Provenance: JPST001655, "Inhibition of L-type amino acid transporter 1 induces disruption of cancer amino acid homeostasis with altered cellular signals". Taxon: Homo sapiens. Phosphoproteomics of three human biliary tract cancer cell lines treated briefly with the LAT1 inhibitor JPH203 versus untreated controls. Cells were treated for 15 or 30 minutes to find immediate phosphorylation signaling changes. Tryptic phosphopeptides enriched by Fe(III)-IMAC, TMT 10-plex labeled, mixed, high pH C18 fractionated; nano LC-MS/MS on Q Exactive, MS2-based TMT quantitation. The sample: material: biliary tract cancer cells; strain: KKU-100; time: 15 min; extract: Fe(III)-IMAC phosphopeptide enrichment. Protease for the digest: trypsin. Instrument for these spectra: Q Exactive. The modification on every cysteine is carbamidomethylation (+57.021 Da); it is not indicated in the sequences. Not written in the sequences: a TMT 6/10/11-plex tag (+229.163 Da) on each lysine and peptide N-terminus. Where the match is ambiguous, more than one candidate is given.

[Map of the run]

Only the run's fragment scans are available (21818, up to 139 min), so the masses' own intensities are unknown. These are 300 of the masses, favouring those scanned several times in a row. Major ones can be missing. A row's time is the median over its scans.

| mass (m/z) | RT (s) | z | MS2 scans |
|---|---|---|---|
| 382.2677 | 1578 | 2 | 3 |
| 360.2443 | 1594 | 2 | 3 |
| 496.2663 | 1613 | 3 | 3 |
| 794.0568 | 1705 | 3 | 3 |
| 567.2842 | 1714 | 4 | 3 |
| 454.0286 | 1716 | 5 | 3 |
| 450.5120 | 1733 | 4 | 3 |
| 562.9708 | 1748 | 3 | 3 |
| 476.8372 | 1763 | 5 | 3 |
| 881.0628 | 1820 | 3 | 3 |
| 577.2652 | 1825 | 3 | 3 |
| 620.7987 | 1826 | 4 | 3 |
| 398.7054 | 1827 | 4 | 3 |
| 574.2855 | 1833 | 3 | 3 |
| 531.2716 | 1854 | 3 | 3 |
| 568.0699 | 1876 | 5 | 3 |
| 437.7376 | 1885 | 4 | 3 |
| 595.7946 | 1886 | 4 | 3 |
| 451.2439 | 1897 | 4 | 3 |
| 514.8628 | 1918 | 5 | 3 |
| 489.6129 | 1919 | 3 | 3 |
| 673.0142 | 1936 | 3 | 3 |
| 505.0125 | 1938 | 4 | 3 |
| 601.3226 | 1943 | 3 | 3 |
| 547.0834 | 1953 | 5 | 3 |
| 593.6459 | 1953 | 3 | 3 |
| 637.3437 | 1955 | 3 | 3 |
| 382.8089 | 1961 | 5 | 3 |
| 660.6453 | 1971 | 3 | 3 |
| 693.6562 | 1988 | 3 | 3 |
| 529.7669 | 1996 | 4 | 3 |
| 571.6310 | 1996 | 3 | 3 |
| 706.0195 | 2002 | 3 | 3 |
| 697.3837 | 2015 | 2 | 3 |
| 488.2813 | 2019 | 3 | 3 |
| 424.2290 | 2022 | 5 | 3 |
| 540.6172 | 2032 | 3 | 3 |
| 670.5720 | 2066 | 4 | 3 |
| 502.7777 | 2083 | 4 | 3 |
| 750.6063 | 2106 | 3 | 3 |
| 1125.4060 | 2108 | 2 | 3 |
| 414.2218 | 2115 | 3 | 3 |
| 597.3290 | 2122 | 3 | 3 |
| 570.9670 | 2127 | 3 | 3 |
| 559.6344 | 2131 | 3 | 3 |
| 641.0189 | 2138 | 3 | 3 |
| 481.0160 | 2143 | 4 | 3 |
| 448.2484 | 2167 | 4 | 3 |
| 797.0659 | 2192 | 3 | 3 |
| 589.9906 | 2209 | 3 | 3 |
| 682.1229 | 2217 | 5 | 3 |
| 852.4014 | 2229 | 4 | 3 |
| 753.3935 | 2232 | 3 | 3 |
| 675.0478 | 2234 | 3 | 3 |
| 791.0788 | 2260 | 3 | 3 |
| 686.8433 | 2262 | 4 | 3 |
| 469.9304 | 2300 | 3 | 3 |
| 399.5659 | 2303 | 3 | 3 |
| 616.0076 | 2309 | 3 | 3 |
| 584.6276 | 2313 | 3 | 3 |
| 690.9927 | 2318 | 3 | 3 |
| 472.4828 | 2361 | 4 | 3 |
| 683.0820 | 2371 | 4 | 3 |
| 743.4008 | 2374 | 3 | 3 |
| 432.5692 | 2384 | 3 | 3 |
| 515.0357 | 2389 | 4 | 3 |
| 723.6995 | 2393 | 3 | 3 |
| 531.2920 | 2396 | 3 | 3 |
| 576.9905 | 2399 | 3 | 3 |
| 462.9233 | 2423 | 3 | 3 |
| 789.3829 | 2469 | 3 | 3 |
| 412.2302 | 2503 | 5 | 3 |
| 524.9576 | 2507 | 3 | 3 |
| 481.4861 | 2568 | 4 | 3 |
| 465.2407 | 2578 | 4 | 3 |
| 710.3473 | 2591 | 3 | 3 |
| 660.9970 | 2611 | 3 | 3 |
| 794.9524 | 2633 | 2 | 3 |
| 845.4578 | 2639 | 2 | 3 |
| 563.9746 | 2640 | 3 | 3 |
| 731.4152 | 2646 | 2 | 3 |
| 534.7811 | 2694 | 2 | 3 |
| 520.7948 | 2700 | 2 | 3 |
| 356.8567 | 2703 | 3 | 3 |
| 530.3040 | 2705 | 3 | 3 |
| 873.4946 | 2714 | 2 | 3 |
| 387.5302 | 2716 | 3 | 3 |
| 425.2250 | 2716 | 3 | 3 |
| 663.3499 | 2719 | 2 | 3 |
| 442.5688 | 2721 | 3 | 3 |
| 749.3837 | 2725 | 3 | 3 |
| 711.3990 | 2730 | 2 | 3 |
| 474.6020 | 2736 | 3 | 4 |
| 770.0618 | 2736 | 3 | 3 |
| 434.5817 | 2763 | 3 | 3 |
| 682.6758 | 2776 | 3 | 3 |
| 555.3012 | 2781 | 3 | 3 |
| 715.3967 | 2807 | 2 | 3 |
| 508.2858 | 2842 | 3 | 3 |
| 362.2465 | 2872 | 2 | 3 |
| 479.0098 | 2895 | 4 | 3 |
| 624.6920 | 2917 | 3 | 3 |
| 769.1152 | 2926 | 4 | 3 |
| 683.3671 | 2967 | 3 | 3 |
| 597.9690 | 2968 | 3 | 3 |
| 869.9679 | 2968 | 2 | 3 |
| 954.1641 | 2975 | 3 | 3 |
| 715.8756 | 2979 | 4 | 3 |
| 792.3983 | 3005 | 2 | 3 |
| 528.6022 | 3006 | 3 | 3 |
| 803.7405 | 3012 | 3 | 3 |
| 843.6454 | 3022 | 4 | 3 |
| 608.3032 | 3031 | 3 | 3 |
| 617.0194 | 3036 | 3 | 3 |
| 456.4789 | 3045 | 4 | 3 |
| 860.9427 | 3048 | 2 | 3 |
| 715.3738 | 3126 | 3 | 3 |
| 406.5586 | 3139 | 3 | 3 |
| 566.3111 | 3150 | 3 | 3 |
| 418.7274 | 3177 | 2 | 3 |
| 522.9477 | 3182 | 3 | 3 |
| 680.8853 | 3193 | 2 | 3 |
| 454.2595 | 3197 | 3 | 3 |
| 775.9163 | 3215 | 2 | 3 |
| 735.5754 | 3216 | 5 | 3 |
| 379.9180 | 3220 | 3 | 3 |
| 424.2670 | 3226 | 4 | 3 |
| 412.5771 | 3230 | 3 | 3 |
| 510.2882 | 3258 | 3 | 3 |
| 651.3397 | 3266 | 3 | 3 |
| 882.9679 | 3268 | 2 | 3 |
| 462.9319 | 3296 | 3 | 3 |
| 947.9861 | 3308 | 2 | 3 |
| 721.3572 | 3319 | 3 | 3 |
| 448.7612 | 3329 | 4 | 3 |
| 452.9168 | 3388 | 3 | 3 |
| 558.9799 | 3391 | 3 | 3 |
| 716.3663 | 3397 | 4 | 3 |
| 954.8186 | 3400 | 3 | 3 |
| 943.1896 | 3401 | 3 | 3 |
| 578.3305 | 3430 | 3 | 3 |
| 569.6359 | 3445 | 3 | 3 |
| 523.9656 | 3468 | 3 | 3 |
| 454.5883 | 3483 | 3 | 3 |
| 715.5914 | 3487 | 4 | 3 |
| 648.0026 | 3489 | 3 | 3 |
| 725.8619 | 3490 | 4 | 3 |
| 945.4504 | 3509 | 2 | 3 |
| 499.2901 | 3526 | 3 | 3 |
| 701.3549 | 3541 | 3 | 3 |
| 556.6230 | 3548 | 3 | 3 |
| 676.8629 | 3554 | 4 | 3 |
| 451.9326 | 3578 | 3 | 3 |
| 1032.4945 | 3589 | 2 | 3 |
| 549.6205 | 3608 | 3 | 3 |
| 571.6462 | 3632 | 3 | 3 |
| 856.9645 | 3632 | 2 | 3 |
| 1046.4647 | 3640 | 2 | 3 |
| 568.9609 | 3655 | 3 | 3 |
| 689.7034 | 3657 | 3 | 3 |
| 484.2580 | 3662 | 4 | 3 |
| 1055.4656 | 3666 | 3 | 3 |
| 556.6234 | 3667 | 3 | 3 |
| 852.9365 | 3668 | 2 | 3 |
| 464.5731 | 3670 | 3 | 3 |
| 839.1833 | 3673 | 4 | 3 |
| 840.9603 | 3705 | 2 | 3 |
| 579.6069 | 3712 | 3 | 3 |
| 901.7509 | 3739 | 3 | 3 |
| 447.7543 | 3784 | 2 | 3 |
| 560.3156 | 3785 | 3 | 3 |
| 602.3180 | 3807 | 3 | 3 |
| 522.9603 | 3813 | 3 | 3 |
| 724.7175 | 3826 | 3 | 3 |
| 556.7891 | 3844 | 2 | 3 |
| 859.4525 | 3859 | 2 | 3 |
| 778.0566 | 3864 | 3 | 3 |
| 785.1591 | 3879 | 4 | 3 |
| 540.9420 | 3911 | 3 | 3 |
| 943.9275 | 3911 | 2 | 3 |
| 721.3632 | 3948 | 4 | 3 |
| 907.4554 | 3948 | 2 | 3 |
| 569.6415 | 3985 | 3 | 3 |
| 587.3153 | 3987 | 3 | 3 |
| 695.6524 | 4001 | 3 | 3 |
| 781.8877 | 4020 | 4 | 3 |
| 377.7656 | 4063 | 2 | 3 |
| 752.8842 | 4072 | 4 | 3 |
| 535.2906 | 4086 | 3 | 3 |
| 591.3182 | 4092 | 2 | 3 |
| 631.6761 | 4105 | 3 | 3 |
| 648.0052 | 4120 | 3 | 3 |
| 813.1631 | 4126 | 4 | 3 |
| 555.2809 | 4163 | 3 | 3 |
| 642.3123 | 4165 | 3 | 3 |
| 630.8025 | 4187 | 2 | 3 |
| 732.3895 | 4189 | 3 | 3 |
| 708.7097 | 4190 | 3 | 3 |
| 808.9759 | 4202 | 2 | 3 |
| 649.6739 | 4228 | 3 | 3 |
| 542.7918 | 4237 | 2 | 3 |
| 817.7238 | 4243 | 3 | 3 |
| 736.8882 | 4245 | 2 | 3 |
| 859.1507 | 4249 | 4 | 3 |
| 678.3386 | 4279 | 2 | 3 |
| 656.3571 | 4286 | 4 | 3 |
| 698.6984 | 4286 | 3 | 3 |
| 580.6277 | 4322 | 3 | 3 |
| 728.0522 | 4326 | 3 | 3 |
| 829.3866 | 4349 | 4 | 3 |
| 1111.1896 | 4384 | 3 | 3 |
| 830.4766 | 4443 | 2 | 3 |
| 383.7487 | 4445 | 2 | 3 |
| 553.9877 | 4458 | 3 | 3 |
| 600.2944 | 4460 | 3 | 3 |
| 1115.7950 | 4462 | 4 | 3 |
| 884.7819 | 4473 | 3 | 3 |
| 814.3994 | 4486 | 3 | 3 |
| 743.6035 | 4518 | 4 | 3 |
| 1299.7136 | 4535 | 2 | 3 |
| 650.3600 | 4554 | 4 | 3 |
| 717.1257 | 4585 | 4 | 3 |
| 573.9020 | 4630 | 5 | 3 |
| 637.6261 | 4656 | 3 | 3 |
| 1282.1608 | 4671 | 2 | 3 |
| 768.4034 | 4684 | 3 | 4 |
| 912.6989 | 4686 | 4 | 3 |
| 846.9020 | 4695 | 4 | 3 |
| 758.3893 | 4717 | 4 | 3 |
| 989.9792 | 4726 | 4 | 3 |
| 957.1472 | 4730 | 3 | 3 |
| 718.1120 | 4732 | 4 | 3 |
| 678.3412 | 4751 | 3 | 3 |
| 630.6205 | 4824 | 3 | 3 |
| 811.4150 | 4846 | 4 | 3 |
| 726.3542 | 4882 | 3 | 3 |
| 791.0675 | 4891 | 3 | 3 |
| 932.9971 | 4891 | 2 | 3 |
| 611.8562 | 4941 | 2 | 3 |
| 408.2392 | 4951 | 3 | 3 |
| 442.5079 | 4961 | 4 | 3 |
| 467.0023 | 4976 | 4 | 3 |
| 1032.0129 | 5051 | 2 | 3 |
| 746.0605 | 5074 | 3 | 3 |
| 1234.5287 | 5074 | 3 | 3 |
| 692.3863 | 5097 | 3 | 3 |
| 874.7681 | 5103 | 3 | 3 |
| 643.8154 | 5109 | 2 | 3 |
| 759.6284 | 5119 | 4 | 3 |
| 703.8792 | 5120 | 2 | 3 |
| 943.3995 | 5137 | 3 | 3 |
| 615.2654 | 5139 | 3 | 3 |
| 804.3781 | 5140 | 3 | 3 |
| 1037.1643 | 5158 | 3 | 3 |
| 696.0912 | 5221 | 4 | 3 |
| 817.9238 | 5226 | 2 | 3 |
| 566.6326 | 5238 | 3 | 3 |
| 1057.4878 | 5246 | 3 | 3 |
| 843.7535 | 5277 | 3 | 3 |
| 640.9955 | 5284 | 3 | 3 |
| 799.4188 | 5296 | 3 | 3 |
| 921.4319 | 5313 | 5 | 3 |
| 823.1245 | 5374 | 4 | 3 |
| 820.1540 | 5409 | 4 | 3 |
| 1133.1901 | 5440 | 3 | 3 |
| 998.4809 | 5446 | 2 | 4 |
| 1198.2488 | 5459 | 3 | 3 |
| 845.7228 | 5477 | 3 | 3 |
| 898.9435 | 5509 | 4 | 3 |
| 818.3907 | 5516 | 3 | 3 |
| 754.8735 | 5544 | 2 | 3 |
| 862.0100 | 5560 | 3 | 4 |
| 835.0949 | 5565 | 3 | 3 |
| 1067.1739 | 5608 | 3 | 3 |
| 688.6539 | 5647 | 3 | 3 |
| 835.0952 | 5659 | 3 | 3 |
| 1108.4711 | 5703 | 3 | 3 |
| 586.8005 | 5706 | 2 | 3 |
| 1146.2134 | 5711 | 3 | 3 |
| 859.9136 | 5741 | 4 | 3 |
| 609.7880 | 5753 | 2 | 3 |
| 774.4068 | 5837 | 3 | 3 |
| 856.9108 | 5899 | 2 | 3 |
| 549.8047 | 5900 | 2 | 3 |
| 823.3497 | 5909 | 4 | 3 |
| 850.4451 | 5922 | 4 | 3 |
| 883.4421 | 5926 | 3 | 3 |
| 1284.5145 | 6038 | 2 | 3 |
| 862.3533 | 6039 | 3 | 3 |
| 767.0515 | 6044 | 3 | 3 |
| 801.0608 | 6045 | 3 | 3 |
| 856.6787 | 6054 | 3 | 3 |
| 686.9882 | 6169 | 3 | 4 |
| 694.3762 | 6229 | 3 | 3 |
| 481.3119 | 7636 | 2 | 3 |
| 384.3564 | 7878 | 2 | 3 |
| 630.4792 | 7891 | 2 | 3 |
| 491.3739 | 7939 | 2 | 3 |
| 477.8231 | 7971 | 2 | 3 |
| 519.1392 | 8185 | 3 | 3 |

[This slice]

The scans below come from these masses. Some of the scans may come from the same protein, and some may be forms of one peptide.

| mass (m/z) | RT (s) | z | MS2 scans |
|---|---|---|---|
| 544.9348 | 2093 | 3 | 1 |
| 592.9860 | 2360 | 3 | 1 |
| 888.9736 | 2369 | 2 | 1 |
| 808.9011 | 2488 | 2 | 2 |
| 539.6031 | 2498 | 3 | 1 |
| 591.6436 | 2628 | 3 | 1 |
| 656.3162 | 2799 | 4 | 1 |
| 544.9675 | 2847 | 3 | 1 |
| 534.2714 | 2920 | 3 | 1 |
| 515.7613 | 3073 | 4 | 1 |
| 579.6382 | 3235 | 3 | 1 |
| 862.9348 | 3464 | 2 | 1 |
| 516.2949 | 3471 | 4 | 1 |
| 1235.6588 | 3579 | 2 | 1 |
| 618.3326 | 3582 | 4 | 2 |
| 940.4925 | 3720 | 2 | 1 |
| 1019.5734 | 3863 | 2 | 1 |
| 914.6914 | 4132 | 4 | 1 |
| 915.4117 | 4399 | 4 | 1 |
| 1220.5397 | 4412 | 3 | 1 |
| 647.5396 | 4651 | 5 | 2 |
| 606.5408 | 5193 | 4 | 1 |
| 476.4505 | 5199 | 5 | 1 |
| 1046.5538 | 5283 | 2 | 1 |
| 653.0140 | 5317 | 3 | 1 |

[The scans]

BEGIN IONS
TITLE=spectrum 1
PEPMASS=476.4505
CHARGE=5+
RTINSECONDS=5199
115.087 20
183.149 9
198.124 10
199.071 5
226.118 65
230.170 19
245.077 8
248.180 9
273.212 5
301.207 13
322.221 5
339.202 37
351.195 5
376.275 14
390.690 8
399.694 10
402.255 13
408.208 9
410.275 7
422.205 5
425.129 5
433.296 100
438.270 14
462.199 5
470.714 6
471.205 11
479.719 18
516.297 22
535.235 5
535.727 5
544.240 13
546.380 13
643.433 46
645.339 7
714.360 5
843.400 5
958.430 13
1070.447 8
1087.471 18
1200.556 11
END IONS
Leading candidate: ATNES(+79.97)EDEIPQLVPIGK
Chance of being right: 0.99
What each peak is:
mz,ion
433.296,y2
226.118,int. PQ
643.433,y4
339.202,int. IPQ
516.297,b3
230.170,cleaved tag
1087.471,b8-H3PO4
438.270,int. PQLV
376.275,y1
402.255,b2
301.207,b1
958.430,b7-H3PO4
546.380,y3
1200.556,b9-H3PO4
198.124,int. PQ-CO
245.077,int. ED
645.339,b4
843.400,b6-H3PO4
322.221,y4^2+
714.360,b5-H3PO4
273.212,a1

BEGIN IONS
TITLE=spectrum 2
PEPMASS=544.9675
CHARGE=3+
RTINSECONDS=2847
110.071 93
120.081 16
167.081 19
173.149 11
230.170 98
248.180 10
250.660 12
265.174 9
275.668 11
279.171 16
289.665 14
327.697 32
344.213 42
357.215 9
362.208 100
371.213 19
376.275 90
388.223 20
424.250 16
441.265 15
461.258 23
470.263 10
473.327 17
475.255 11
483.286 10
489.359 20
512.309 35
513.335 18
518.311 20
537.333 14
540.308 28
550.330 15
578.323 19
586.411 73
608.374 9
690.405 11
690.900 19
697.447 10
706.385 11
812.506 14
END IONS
Leading candidate: NRGPS(+79.97)PEPLK
Chance of being right: 0.99
What each peak is:
mz,ion
362.208,b5-H3PO4^2+
230.170,cleaved tag
376.275,y1
586.411,y3
344.213,b1
512.309,precursor-H3PO4^3+
327.697,b4^2+
540.308,b3-NH3
489.359,y2
279.171,b3^2+
441.265,y6-H3PO4^2+
812.506,y5
250.660,b2^2+
475.255,b7-H3PO4^2+
483.286,b2-NH3
697.447,y4-H2O

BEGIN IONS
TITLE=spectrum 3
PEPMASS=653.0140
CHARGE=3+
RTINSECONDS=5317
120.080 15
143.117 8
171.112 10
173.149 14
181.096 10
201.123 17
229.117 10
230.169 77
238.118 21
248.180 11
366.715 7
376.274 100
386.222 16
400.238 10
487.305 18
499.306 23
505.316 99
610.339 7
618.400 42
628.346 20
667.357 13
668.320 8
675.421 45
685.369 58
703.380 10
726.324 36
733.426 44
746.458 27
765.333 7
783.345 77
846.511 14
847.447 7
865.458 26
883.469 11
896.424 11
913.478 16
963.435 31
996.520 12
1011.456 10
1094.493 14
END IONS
Leading candidate: ST(+79.97)LGDLDTVAGLEK
Chance of being right: 0.75
Not ruled out: S(+79.97)TLGDLDTVAGLEK, 0.25
What each peak is under the best match:
mz,ion
376.274,y1
505.316,y2
230.169,cleaved tag
783.345,b5
685.369,b5-H3PO4
675.421,y4
618.400,y3
746.458,y5
487.305,y2-H2O
201.123,int. TV
913.478,b7-H3PO4
1094.493,b8-H2O
896.424,b6
400.238,b2-H3PO4
171.112,int. LG
229.117,int. DL
1011.456,b7
143.117,int. LG-CO
668.320,b4
765.333,b5-H2O

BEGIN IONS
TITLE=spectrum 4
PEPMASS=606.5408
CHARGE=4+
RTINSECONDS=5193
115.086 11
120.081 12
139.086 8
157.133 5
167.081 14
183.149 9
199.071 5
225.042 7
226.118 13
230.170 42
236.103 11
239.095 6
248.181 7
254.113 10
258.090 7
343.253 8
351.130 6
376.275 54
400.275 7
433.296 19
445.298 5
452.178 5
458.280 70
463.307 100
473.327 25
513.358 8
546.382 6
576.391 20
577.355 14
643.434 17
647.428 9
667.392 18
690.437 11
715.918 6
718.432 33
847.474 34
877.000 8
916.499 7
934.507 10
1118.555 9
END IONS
Leading candidate: LDFIESDS(+79.97)PCSSEALSK
Chance of being right: 0.80
Not ruled out: LDFIESDSPCS(+79.97)SEALSK, 0.10; LDFIESDSPCSS(+79.97)EALSK, 0.10
What each peak is under the best match:
mz,ion
463.307,y2
458.280,b2
376.275,y1
230.170,cleaved tag
847.474,b5
718.432,b4
576.391,y3
577.355,a3
120.081,imm. F
690.437,a4
934.507,b6
647.428,y4
1118.555,b8-H3PO4
343.253,b1
258.090,int. PC
916.499,b6-H2O
445.298,y2-H2O

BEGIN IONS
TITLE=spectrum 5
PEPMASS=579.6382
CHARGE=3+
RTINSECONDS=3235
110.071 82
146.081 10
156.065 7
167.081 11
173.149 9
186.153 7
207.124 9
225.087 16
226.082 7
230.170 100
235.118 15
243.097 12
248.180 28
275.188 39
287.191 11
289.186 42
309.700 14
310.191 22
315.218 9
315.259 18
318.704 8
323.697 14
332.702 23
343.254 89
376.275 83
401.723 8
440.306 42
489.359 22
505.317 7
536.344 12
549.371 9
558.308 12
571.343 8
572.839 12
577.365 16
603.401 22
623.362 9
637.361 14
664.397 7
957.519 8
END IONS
Leading candidate: LPHSS(+79.97)SSENIK
Chance of being right: 0.40
Not ruled out: LPHSSS(+79.97)SENIK, 0.35; LPHSSSS(+79.97)ENIK, 0.25
What each peak is under the best match:
mz,ion
230.170,cleaved tag
343.254,b1
376.275,y1
110.071,imm. H
440.306,b2
289.186,b3^2+
332.702,b4^2+
489.359,y2
603.401,y3
315.259,a1
577.365,b3
235.118,int. PH
323.697,b4-H2O^2+
207.124,int. PH-CO
549.371,a3
664.397,b4

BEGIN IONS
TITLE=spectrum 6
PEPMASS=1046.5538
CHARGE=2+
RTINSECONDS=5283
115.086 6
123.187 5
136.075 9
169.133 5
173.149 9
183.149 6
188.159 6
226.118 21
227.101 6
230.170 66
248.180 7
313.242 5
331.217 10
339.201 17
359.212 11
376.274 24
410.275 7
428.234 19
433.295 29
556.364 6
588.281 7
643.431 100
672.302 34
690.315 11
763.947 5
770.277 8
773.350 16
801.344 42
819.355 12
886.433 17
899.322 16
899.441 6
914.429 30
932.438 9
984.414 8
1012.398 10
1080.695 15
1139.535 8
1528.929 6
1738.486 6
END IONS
Relative to scan 1, the neutral mass is about 286.12 Da lighter. The peaks in common include scan 1's y1, y2 and y4. Moved by the same mass: that scan's b4 to 359.212 (b1 here).
Leading candidate: ES(+79.97)EDEIPQLVPIGK
Chance of being right: 0.99
What each peak is:
mz,ion
643.431,y4
230.170,cleaved tag
801.344,b5-H3PO4
672.302,b4-H3PO4
914.429,b6-H3PO4
433.295,y2
376.274,y1
226.118,int. PQ
428.234,b2-H3PO4
339.201,int. IPQ
899.322,b5
1080.695,y8
359.212,b1
331.217,a1
1012.398,b6
984.414,a6
770.277,b4
1139.535,b8-H3PO4

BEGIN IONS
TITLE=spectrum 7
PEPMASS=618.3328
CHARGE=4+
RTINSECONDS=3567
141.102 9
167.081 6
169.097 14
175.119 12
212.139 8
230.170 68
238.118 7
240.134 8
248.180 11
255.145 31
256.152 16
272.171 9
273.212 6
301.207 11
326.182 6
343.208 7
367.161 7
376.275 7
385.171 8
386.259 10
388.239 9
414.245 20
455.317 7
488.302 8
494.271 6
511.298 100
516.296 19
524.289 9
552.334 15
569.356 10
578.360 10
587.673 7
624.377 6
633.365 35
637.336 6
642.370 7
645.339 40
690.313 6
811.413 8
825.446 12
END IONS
Leading candidate: ASQEPS(+79.97)PKPGTEVIPAAPR
Chance of being right: 0.75
Not ruled out: ASQEPSPKPGT(+79.97)EVIPAAPR, 0.25
What each peak is under the best match:
mz,ion
511.298,y5
230.170,cleaved tag
645.339,b4
633.365,b8-H3PO4^2+
255.145,y2-NH3
414.245,y4
516.296,b3
256.152,y5^2+
169.097,int. PA
825.446,b12-H3PO4^2+
175.119,y1
301.207,b1
388.239,b2
141.102,int. PA-CO
272.171,y2
240.134,int. PAA
811.413,b6-H3PO4
385.171,int. PGTE
488.302,a3
343.208,y3
455.317,int. PK
326.182,y3-NH3
624.377,y6
273.212,a1
494.271,y5-NH3

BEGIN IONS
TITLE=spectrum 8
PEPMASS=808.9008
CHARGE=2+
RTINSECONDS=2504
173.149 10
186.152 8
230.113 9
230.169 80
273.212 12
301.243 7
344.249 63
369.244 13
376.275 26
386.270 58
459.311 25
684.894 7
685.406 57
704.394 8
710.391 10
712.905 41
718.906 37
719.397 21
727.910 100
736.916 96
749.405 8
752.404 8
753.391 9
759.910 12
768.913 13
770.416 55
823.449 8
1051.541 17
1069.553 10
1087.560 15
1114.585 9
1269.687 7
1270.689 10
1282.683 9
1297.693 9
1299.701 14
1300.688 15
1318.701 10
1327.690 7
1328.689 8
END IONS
Leading candidate: RPMSS(+79.97)PEM(+15.99)K
Chance of being right: 0.55
Not ruled out: RPMS(+79.97)SPEM(+15.99)K, 0.35
What each peak is under the best match:
mz,ion
230.169,cleaved tag
386.270,b1
685.406,y4-CH4SO
770.416,b5-H3PO4
376.275,y1
459.311,y2-CH4SO
759.910,precursor-H3PO4^2+
749.405,y4

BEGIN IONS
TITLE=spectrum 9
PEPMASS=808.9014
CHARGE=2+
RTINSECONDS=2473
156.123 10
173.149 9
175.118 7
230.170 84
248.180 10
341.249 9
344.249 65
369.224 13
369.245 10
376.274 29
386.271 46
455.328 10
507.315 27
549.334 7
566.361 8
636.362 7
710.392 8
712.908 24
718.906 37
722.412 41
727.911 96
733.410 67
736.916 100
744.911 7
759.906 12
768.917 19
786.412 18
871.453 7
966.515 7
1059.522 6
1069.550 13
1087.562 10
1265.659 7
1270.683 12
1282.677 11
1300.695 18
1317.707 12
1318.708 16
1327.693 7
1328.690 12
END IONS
Leading candidate: RPM(+15.99)SS(+79.97)PEMK
Chance of being right: 0.75
Not ruled out: RPM(+15.99)S(+79.97)SPEMK, 0.20
What each peak is under the best match:
mz,ion
230.170,cleaved tag
733.410,y4
386.271,b1
376.274,y1
507.315,y2
786.412,b5-H3PO4
759.906,precursor-H3PO4^2+
455.328,a2
566.361,b3-CH4SO
636.362,y3

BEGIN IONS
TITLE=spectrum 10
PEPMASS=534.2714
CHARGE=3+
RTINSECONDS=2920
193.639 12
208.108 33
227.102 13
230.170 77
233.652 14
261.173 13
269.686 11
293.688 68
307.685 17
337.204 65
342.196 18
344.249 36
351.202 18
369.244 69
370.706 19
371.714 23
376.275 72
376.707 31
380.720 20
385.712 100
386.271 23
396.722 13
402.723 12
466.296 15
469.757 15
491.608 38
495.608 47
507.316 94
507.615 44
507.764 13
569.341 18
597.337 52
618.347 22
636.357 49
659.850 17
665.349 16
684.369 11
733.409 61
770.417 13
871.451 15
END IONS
Leading candidate: RPMSS(+79.97)PEMK
Chance of being right: 0.90
Not ruled out: RPMS(+79.97)SPEMK, 0.05
What each peak is under the best match:
mz,ion
385.712,b5-H3PO4^2+
507.316,y2
230.170,cleaved tag
376.275,y1
733.409,y4
597.337,b3-NH3
636.357,y3
386.271,b1
618.347,y3-H2O
342.196,b4-H2O^2+
351.202,b4^2+
307.685,b3^2+
466.296,b2-NH3
233.652,b2-NH3^2+
227.102,int. PE
770.417,b5-H3PO4
193.639,b1^2+
684.369,b4-NH3

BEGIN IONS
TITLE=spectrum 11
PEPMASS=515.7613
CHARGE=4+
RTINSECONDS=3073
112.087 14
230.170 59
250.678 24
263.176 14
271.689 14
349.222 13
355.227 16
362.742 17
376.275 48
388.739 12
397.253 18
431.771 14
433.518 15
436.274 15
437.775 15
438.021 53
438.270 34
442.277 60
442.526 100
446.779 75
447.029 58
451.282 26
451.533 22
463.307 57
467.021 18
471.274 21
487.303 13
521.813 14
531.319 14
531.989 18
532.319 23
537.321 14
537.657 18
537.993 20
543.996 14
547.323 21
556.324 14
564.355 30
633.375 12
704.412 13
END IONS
Leading candidate: unknown

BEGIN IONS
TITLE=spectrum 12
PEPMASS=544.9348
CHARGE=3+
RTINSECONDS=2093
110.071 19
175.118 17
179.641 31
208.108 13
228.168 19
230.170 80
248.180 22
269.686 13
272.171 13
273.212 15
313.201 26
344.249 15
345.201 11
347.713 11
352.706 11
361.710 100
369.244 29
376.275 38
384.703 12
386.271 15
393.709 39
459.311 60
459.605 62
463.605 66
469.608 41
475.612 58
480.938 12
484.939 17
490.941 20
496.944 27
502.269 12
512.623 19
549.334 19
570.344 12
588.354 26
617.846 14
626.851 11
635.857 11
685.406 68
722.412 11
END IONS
Leading candidate: RPM(+15.99)SS(+79.97)PEM(+15.99)K
Chance of being right: 0.70
Not ruled out: RPM(+15.99)S(+79.97)SPEM(+15.99)K, 0.20
What each peak is under the best match:
mz,ion
230.170,cleaved tag
685.406,y4-CH4SO
459.311,y2-CH4SO
393.709,b5-H3PO4^2+
376.275,y1
588.354,y3-CH4SO
386.271,b1

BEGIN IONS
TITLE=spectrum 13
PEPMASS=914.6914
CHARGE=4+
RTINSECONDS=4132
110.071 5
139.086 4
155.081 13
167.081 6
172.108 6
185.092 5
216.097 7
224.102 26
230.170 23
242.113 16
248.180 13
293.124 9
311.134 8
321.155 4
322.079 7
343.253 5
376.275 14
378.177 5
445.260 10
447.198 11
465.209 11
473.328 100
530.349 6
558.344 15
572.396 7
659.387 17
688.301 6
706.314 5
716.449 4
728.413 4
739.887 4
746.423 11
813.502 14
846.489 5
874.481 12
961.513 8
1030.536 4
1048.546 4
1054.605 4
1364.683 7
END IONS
Leading candidate: TNLTSQSSTTNLPGS(+79.97)PGS(+79.97)PGSPGSPGSPGSVPK
Chance of being right: 0.10
Not ruled out: TNLTSQSSTTNLPGS(+79.97)PGSPGS(+79.97)PGSPGSPGSVPK, 0.10; TNLTSQSSTTNLPGSPGS(+79.97)PGS(+79.97)PGSPGSPGSVPK, 0.10; TNLTSQSSTTNLPGSPGSPGS(+79.97)PGS(+79.97)PGSPGSVPK, 0.10
What each peak is under the best match:
mz,ion
473.328,y2
224.102,int. PGS-H2O
230.170,cleaved tag
659.387,b4
242.113,int. PGS
558.344,b3
813.502,y6
376.275,y1
155.081,int. PG
874.481,b6
746.423,b5
445.260,b2
961.513,b7
322.079,int. PGS(+79.97)
572.396,y3
216.097,int. SQ
1364.683,b11
167.081,int. SP-H2O
530.349,a3
185.092,int. SP
846.489,a6
1048.546,b8
1030.536,b8-H2O
716.449,y5
1054.605,y9
728.413,b5-H2O

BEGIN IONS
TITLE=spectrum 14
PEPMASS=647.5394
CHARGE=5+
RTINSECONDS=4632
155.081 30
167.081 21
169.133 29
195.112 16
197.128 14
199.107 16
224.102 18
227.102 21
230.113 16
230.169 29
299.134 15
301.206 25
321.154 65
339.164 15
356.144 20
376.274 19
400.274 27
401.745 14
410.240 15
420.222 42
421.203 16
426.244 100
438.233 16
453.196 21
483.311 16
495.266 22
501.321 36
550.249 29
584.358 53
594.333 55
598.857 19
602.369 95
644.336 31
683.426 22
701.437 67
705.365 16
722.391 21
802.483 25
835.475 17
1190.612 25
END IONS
Leading candidate: AVTTVTQSTPVPGPSVPPPEELQVS(+79.97)PGPR
Chance of being right: 0.90
What each peak is:
mz,ion
426.244,y4
602.369,b4
701.437,b5
594.333,y6-H3PO4
584.358,b4-H2O
501.321,b3
644.336,y12-H3PO4^2+
155.081,int. PG
550.249,int. PPPEE
230.169,cleaved tag
169.133,int. PV-CO
400.274,b2
301.206,b1
802.483,b6
1190.612,y11-H3PO4
495.266,y5-H3PO4
683.426,b5-H2O
722.391,y7-H3PO4
453.196,int. PPEE
227.102,int. PE
356.144,int. PEE
835.475,y8-H3PO4
230.113,int. TQ
195.112,int. PP
483.311,b3-H2O
438.233,int. PGPSV
199.107,int. TP
339.164,int. PGPS
197.128,int. PV

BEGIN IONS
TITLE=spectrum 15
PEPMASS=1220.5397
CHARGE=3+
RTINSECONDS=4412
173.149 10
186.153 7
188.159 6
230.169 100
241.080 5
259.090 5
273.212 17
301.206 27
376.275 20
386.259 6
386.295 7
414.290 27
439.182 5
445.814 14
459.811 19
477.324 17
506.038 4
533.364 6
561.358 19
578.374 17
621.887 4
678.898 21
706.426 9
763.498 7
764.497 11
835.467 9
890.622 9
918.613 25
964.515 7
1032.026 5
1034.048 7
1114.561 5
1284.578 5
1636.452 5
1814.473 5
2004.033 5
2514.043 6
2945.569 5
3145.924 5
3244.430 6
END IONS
Leading candidate: ALFKPPEDSQDDES(+79.97)DS(+79.97)DAEEEQTTK selected as M+1
Chance of being right: 0.35
Not ruled out: ALFKPPEDS(+79.97)QDDESDS(+79.97)DAEEEQTTK selected as M+1, 0.30; ALFKPPEDS(+79.97)QDDES(+79.97)DSDAEEEQTTK selected as M+1, 0.20
What each peak is under the best match:
mz,ion
230.169,cleaved tag
414.290,b2
301.206,b1
918.613,b4
678.898,b8^2+
376.275,y1
561.358,b3
459.811,b4^2+
578.374,y3
273.212,a1
477.324,y2
706.426,y4
890.622,a4
835.467,y5
386.295,a2
964.515,y6
533.364,a3
439.182,int. PPED
259.090,int. EE
241.080,int. EE-H2O

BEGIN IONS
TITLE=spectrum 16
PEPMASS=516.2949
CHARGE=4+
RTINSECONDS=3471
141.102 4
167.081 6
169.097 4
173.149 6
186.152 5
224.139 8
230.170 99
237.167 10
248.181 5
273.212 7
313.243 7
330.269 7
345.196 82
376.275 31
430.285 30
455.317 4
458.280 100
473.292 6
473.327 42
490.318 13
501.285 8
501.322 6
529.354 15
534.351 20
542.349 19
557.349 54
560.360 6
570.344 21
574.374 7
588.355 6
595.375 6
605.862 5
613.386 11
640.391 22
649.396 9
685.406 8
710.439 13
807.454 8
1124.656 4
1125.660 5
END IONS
Leading candidate: DLVQPDKPAS(+79.97)PK
Chance of being right: 0.99
What each peak is:
mz,ion
458.280,b2
230.170,cleaved tag
345.196,b1
557.349,b3
473.327,y2
376.275,y1
430.285,a2
640.391,y8-H3PO4^2+
570.344,int. PDK
534.351,y6-H3PO4^2+
542.349,y3-H3PO4
529.354,a3
710.439,y5-H3PO4
613.386,y4-H3PO4
237.167,y2^2+
685.406,b4
473.292,int. DK
141.102,int. PA-CO
455.317,y2-H2O
169.097,int. PA

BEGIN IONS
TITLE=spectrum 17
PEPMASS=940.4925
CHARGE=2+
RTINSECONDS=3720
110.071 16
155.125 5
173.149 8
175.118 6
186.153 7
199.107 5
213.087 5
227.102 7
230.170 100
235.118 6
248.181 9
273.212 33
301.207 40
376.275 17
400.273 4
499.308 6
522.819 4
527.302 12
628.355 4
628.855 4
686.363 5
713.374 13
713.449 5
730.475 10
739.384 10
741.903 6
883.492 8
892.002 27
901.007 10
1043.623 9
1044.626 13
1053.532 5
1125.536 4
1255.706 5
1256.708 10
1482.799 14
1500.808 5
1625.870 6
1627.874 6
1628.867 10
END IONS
Leading candidate: APEPDLMS(+79.97)PTRK
Chance of being right: 0.90
What each peak is:
mz,ion
230.170,cleaved tag
301.207,b1
273.212,a1
376.275,y1
527.302,b3
730.475,y4
739.384,b5
1043.623,y7-H3PO4
499.308,a3
713.449,y4-NH3
1255.706,y9-H3PO4
628.855,y9-H3PO4^2+ isotope
628.355,y9-H3PO4^2+

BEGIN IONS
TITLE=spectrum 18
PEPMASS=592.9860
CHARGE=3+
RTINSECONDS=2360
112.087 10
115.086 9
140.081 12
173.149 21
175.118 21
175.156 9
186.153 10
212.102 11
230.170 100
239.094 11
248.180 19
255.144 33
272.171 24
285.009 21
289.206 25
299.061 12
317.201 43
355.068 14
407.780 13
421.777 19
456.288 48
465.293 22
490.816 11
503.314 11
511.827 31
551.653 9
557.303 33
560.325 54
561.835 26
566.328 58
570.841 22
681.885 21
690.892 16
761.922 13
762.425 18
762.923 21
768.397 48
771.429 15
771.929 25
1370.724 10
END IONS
Leading candidate: SPAKS(+79.97)PNPSTPR
Chance of being right: 0.99
What each peak is:
mz,ion
230.170,cleaved tag
560.325,precursor-H3PO4^3+
456.288,b5-H3PO4^2+
768.397,y7
317.201,b1
255.144,y2-NH3
557.303,y5
561.835,b7-H3PO4^2+
289.206,a1
272.171,y2
175.118,y1
681.885,y11-H3PO4^2+
421.777,b4^2+
212.102,int. PN
112.087,imm. R-NH3

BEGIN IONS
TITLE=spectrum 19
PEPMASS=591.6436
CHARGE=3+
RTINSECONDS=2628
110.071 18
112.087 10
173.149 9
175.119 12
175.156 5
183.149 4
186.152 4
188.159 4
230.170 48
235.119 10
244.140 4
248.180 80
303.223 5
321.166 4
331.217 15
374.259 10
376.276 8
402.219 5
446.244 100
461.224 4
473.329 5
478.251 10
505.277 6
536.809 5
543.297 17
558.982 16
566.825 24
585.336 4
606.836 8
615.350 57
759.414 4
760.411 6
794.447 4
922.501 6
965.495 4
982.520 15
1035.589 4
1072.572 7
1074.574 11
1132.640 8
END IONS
Leading candidate: unidentified

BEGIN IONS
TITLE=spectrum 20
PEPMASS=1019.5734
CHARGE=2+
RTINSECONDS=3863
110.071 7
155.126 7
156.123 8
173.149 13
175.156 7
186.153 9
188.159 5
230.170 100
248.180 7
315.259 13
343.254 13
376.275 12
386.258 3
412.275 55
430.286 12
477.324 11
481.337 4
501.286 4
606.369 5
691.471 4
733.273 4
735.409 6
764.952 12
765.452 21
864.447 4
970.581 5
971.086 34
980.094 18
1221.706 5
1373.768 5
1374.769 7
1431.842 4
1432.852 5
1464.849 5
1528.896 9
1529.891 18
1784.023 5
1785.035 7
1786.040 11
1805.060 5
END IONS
Leading candidate: IS(+79.97)PPIKEEETK
Chance of being right: 0.99
What each peak is:
mz,ion
230.170,cleaved tag
412.275,b2-H3PO4
765.452,y9^2+ isotope
315.259,a1
343.254,b1
764.952,y9^2+
376.275,y1
477.324,y2
1528.896,y9
735.409,y4
1432.852,y8 isotope
1221.706,y6
970.581,precursor-H3PO4^2+
606.369,y3
1431.842,y8
864.447,y5

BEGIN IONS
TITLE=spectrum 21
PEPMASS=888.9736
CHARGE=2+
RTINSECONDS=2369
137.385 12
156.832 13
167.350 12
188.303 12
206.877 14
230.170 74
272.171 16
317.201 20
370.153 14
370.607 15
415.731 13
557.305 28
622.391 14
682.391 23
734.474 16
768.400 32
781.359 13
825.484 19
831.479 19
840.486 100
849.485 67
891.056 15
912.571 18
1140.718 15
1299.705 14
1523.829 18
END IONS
Same neutral mass as scan 18, in a different charge state and at about the same time. Recurring here: scan 18's b1, y2, y5 and y7.
Leading candidate: SPAKS(+79.97)PNPSTPR
Chance of being right: 0.90
What each peak is:
mz,ion
230.170,cleaved tag
768.400,y7
557.305,y5
317.201,b1
272.171,y2
1299.705,b8-H2O

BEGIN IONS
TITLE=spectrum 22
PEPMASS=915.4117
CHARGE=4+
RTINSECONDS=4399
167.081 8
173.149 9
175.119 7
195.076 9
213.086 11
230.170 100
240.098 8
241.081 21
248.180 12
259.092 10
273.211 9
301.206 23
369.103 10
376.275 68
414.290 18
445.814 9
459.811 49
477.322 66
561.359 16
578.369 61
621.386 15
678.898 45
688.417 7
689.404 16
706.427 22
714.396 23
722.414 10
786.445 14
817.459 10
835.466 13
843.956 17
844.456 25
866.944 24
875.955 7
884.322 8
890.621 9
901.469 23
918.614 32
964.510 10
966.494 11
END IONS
Leading candidate: ALFKPPEDSQDDES(+79.97)DS(+79.97)DAEEEQTTK
Chance of being right: 0.99
What each peak is:
mz,ion
230.170,cleaved tag
376.275,y1
477.322,y2
578.369,y3
459.811,b4^2+
678.898,b8^2+
918.614,b4
844.456,b11^2+ isotope
901.469,b12^2+
301.206,b1
706.427,y4
241.081,int. EE-H2O
414.290,b2
843.956,b11^2+
689.404,y4-NH3
561.359,b3
621.386,b7^2+
786.445,b10^2+
835.466,y5
964.510,y6
817.459,y5-H2O
722.414,b9^2+
259.092,int. EE
890.621,a4
273.211,a1
688.417,y4-H2O

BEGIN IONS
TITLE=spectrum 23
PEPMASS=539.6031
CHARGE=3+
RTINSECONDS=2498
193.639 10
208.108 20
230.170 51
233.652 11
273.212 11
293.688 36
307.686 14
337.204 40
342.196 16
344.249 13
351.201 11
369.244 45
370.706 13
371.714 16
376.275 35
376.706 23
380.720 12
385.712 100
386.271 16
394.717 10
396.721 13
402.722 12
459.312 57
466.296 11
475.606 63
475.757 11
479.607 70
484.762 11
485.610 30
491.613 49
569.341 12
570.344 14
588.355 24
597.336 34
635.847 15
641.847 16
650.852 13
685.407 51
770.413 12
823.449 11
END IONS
Against scan 10, the neutral mass is about 16.00 Da heavier. Shared peaks include scan 10's b1, b1^2+, b3^2+, b4^2+ and y1.
Leading candidate: RPMSS(+79.97)PEM(+15.99)K
Chance of being right: 0.65
Not ruled out: RPMS(+79.97)SPEM(+15.99)K, 0.35
What each peak is under the best match:
mz,ion
385.712,b5-H3PO4^2+
459.312,y2-CH4SO
230.170,cleaved tag
685.407,y4-CH4SO
376.275,y1
597.336,b3-NH3
588.355,y3-CH4SO
386.271,b1
342.196,b4-H2O^2+
307.686,b3^2+
770.413,b5-H3PO4
466.296,b2-NH3
233.652,b2-NH3^2+
351.201,b4^2+
193.639,b1^2+

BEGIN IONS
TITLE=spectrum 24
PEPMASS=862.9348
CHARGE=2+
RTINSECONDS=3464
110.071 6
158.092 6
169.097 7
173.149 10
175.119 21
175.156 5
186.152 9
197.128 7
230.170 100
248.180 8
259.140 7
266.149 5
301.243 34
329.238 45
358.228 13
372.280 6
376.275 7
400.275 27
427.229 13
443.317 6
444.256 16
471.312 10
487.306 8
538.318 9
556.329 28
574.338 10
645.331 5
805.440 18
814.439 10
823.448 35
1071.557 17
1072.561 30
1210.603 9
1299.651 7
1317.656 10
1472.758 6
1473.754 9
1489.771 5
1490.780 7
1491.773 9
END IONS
Leading candidate: VASS(+79.97)PVMVSNPATR
Chance of being right: 0.99
What each peak is:
mz,ion
230.170,cleaved tag
329.238,b1
301.243,a1
556.329,b4-H3PO4
400.275,b2
175.119,y1
1071.557,y10
444.256,y4
427.229,y4-NH3
487.306,b3
259.140,y2-NH3
372.280,a2
158.092,y1-NH3
645.331,y6

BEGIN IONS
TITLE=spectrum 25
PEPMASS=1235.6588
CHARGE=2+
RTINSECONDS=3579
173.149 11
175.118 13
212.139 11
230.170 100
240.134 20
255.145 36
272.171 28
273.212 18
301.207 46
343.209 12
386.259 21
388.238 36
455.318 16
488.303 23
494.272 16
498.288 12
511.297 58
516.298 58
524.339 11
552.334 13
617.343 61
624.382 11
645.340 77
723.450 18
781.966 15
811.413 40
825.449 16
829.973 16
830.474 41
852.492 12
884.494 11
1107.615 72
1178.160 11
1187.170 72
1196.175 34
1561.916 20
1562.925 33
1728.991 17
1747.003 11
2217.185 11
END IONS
Leading candidate: ASQEPS(+79.97)PKPGTEVIPAAPR
Chance of being right: 0.99
What each peak is:
mz,ion
230.170,cleaved tag
645.340,b4
1107.615,y11
617.343,a4
511.297,y5
516.298,b3
301.207,b1
811.413,b6-H3PO4
388.238,b2
255.145,y2-NH3
1562.925,y13 isotope
272.171,y2
488.303,a3
1561.916,y13
240.134,int. PAA
723.450,y7
273.212,a1
494.272,y5-NH3
825.449,b12-H3PO4^2+
455.318,int. PK
175.118,y1
498.288,b3-H2O
852.492,y8
343.209,y3
624.382,y6

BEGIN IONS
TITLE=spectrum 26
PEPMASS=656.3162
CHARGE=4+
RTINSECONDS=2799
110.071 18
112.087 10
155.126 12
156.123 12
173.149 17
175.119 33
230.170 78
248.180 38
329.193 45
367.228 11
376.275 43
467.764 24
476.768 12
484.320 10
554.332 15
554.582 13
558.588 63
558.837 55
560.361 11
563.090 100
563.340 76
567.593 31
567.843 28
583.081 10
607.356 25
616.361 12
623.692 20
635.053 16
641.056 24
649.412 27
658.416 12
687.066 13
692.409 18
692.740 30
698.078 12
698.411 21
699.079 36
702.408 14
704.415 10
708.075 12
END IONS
Leading candidate: no confident match

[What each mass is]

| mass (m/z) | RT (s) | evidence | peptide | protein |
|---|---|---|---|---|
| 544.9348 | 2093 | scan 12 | RPM(+15.99)SS(+79.97)PEM(+15.99)K (site uncertain) | HCFC1 |
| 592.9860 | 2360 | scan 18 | SPAKS(+79.97)PNPSTPR | RSL1D1 |
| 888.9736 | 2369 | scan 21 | SPAKS(+79.97)PNPSTPR | RSL1D1 |
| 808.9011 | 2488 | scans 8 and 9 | RPM(+15.99)SS(+79.97)PEMK (site uncertain) | HCFC1 |
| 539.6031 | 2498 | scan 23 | RPMSS(+79.97)PEM(+15.99)K (site uncertain) | HCFC1 |
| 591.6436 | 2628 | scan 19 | no label | - |
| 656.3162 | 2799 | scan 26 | no label | - |
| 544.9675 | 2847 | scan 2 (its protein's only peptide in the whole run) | NRGPS(+79.97)PEPLK | CENPI (rests on one peptide) |
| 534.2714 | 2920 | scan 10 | RPMSS(+79.97)PEMK (site uncertain) | HCFC1 |
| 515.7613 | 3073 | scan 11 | no label | - |
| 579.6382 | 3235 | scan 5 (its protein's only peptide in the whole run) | LPHSS(+79.97)SSENIK (site uncertain) | SSH2 (rests on one peptide) |
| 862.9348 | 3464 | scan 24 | VASS(+79.97)PVMVSNPATR | HCFC1 |
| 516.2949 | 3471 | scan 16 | DLVQPDKPAS(+79.97)PK | ZC3H14 |
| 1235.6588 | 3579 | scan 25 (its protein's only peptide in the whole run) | ASQEPS(+79.97)PKPGTEVIPAAPR | FLYWCH2 (rests on one peptide) |
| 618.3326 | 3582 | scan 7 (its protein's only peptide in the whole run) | ASQEPS(+79.97)PKPGTEVIPAAPR (site uncertain) | FLYWCH2 (rests on one peptide) |
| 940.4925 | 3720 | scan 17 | APEPDLMS(+79.97)PTRK | DOCK5 |
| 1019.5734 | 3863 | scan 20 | IS(+79.97)PPIKEEETK | ZC3H14 |
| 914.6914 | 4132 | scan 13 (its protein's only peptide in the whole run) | TNLTSQSSTTNLPGS(+79.97)PGS(+79.97)PGSPGSPGSPGSVPK (only a guess) | PPP4R3A, if the peptide is right (rests on one peptide) |
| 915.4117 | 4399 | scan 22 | ALFKPPEDSQDDES(+79.97)DS(+79.97)DAEEEQTTK | THOC5 |
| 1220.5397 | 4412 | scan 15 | ALFKPPEDSQDDES(+79.97)DS(+79.97)DAEEEQTTK selected as M+1 (site uncertain) | THOC5 |
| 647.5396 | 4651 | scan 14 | AVTTVTQSTPVPGPSVPPPEELQVS(+79.97)PGPR | HCFC1 |
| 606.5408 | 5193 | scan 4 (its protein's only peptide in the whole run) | LDFIESDS(+79.97)PCSSEALSK (site uncertain) | EIF4G3 (rests on one peptide) |
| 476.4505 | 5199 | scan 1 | ATNES(+79.97)EDEIPQLVPIGK | RSL1D1 |
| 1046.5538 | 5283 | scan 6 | ES(+79.97)EDEIPQLVPIGK | RSL1D1 |
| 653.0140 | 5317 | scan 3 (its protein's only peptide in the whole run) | ST(+79.97)LGDLDTVAGLEK (site uncertain) | PDE4DIP (rests on one peptide) |

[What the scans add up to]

- Scans 1, 6, 18 and 21: 3 peptides of Ribosomal L1 domain-containing protein 1 (RSL1D1, O76021). These scans cover residues 357-373 and 392-403 of its 490 residues.
- Scans 8, 9, 10, 12, 14, 23 and 24: 3 peptides of Host cell factor 1 (HCFC1, P51610). These scans cover residues 595-608, 1483-1511 and 2016-2024 of its 2035 residues.
- Scans 16 and 20: 2 peptides of Zinc finger CCCH domain-containing protein 14 (ZC3H14, Q6PJT7). These scans cover residues 408-418 and 506-517 of its 736 residues.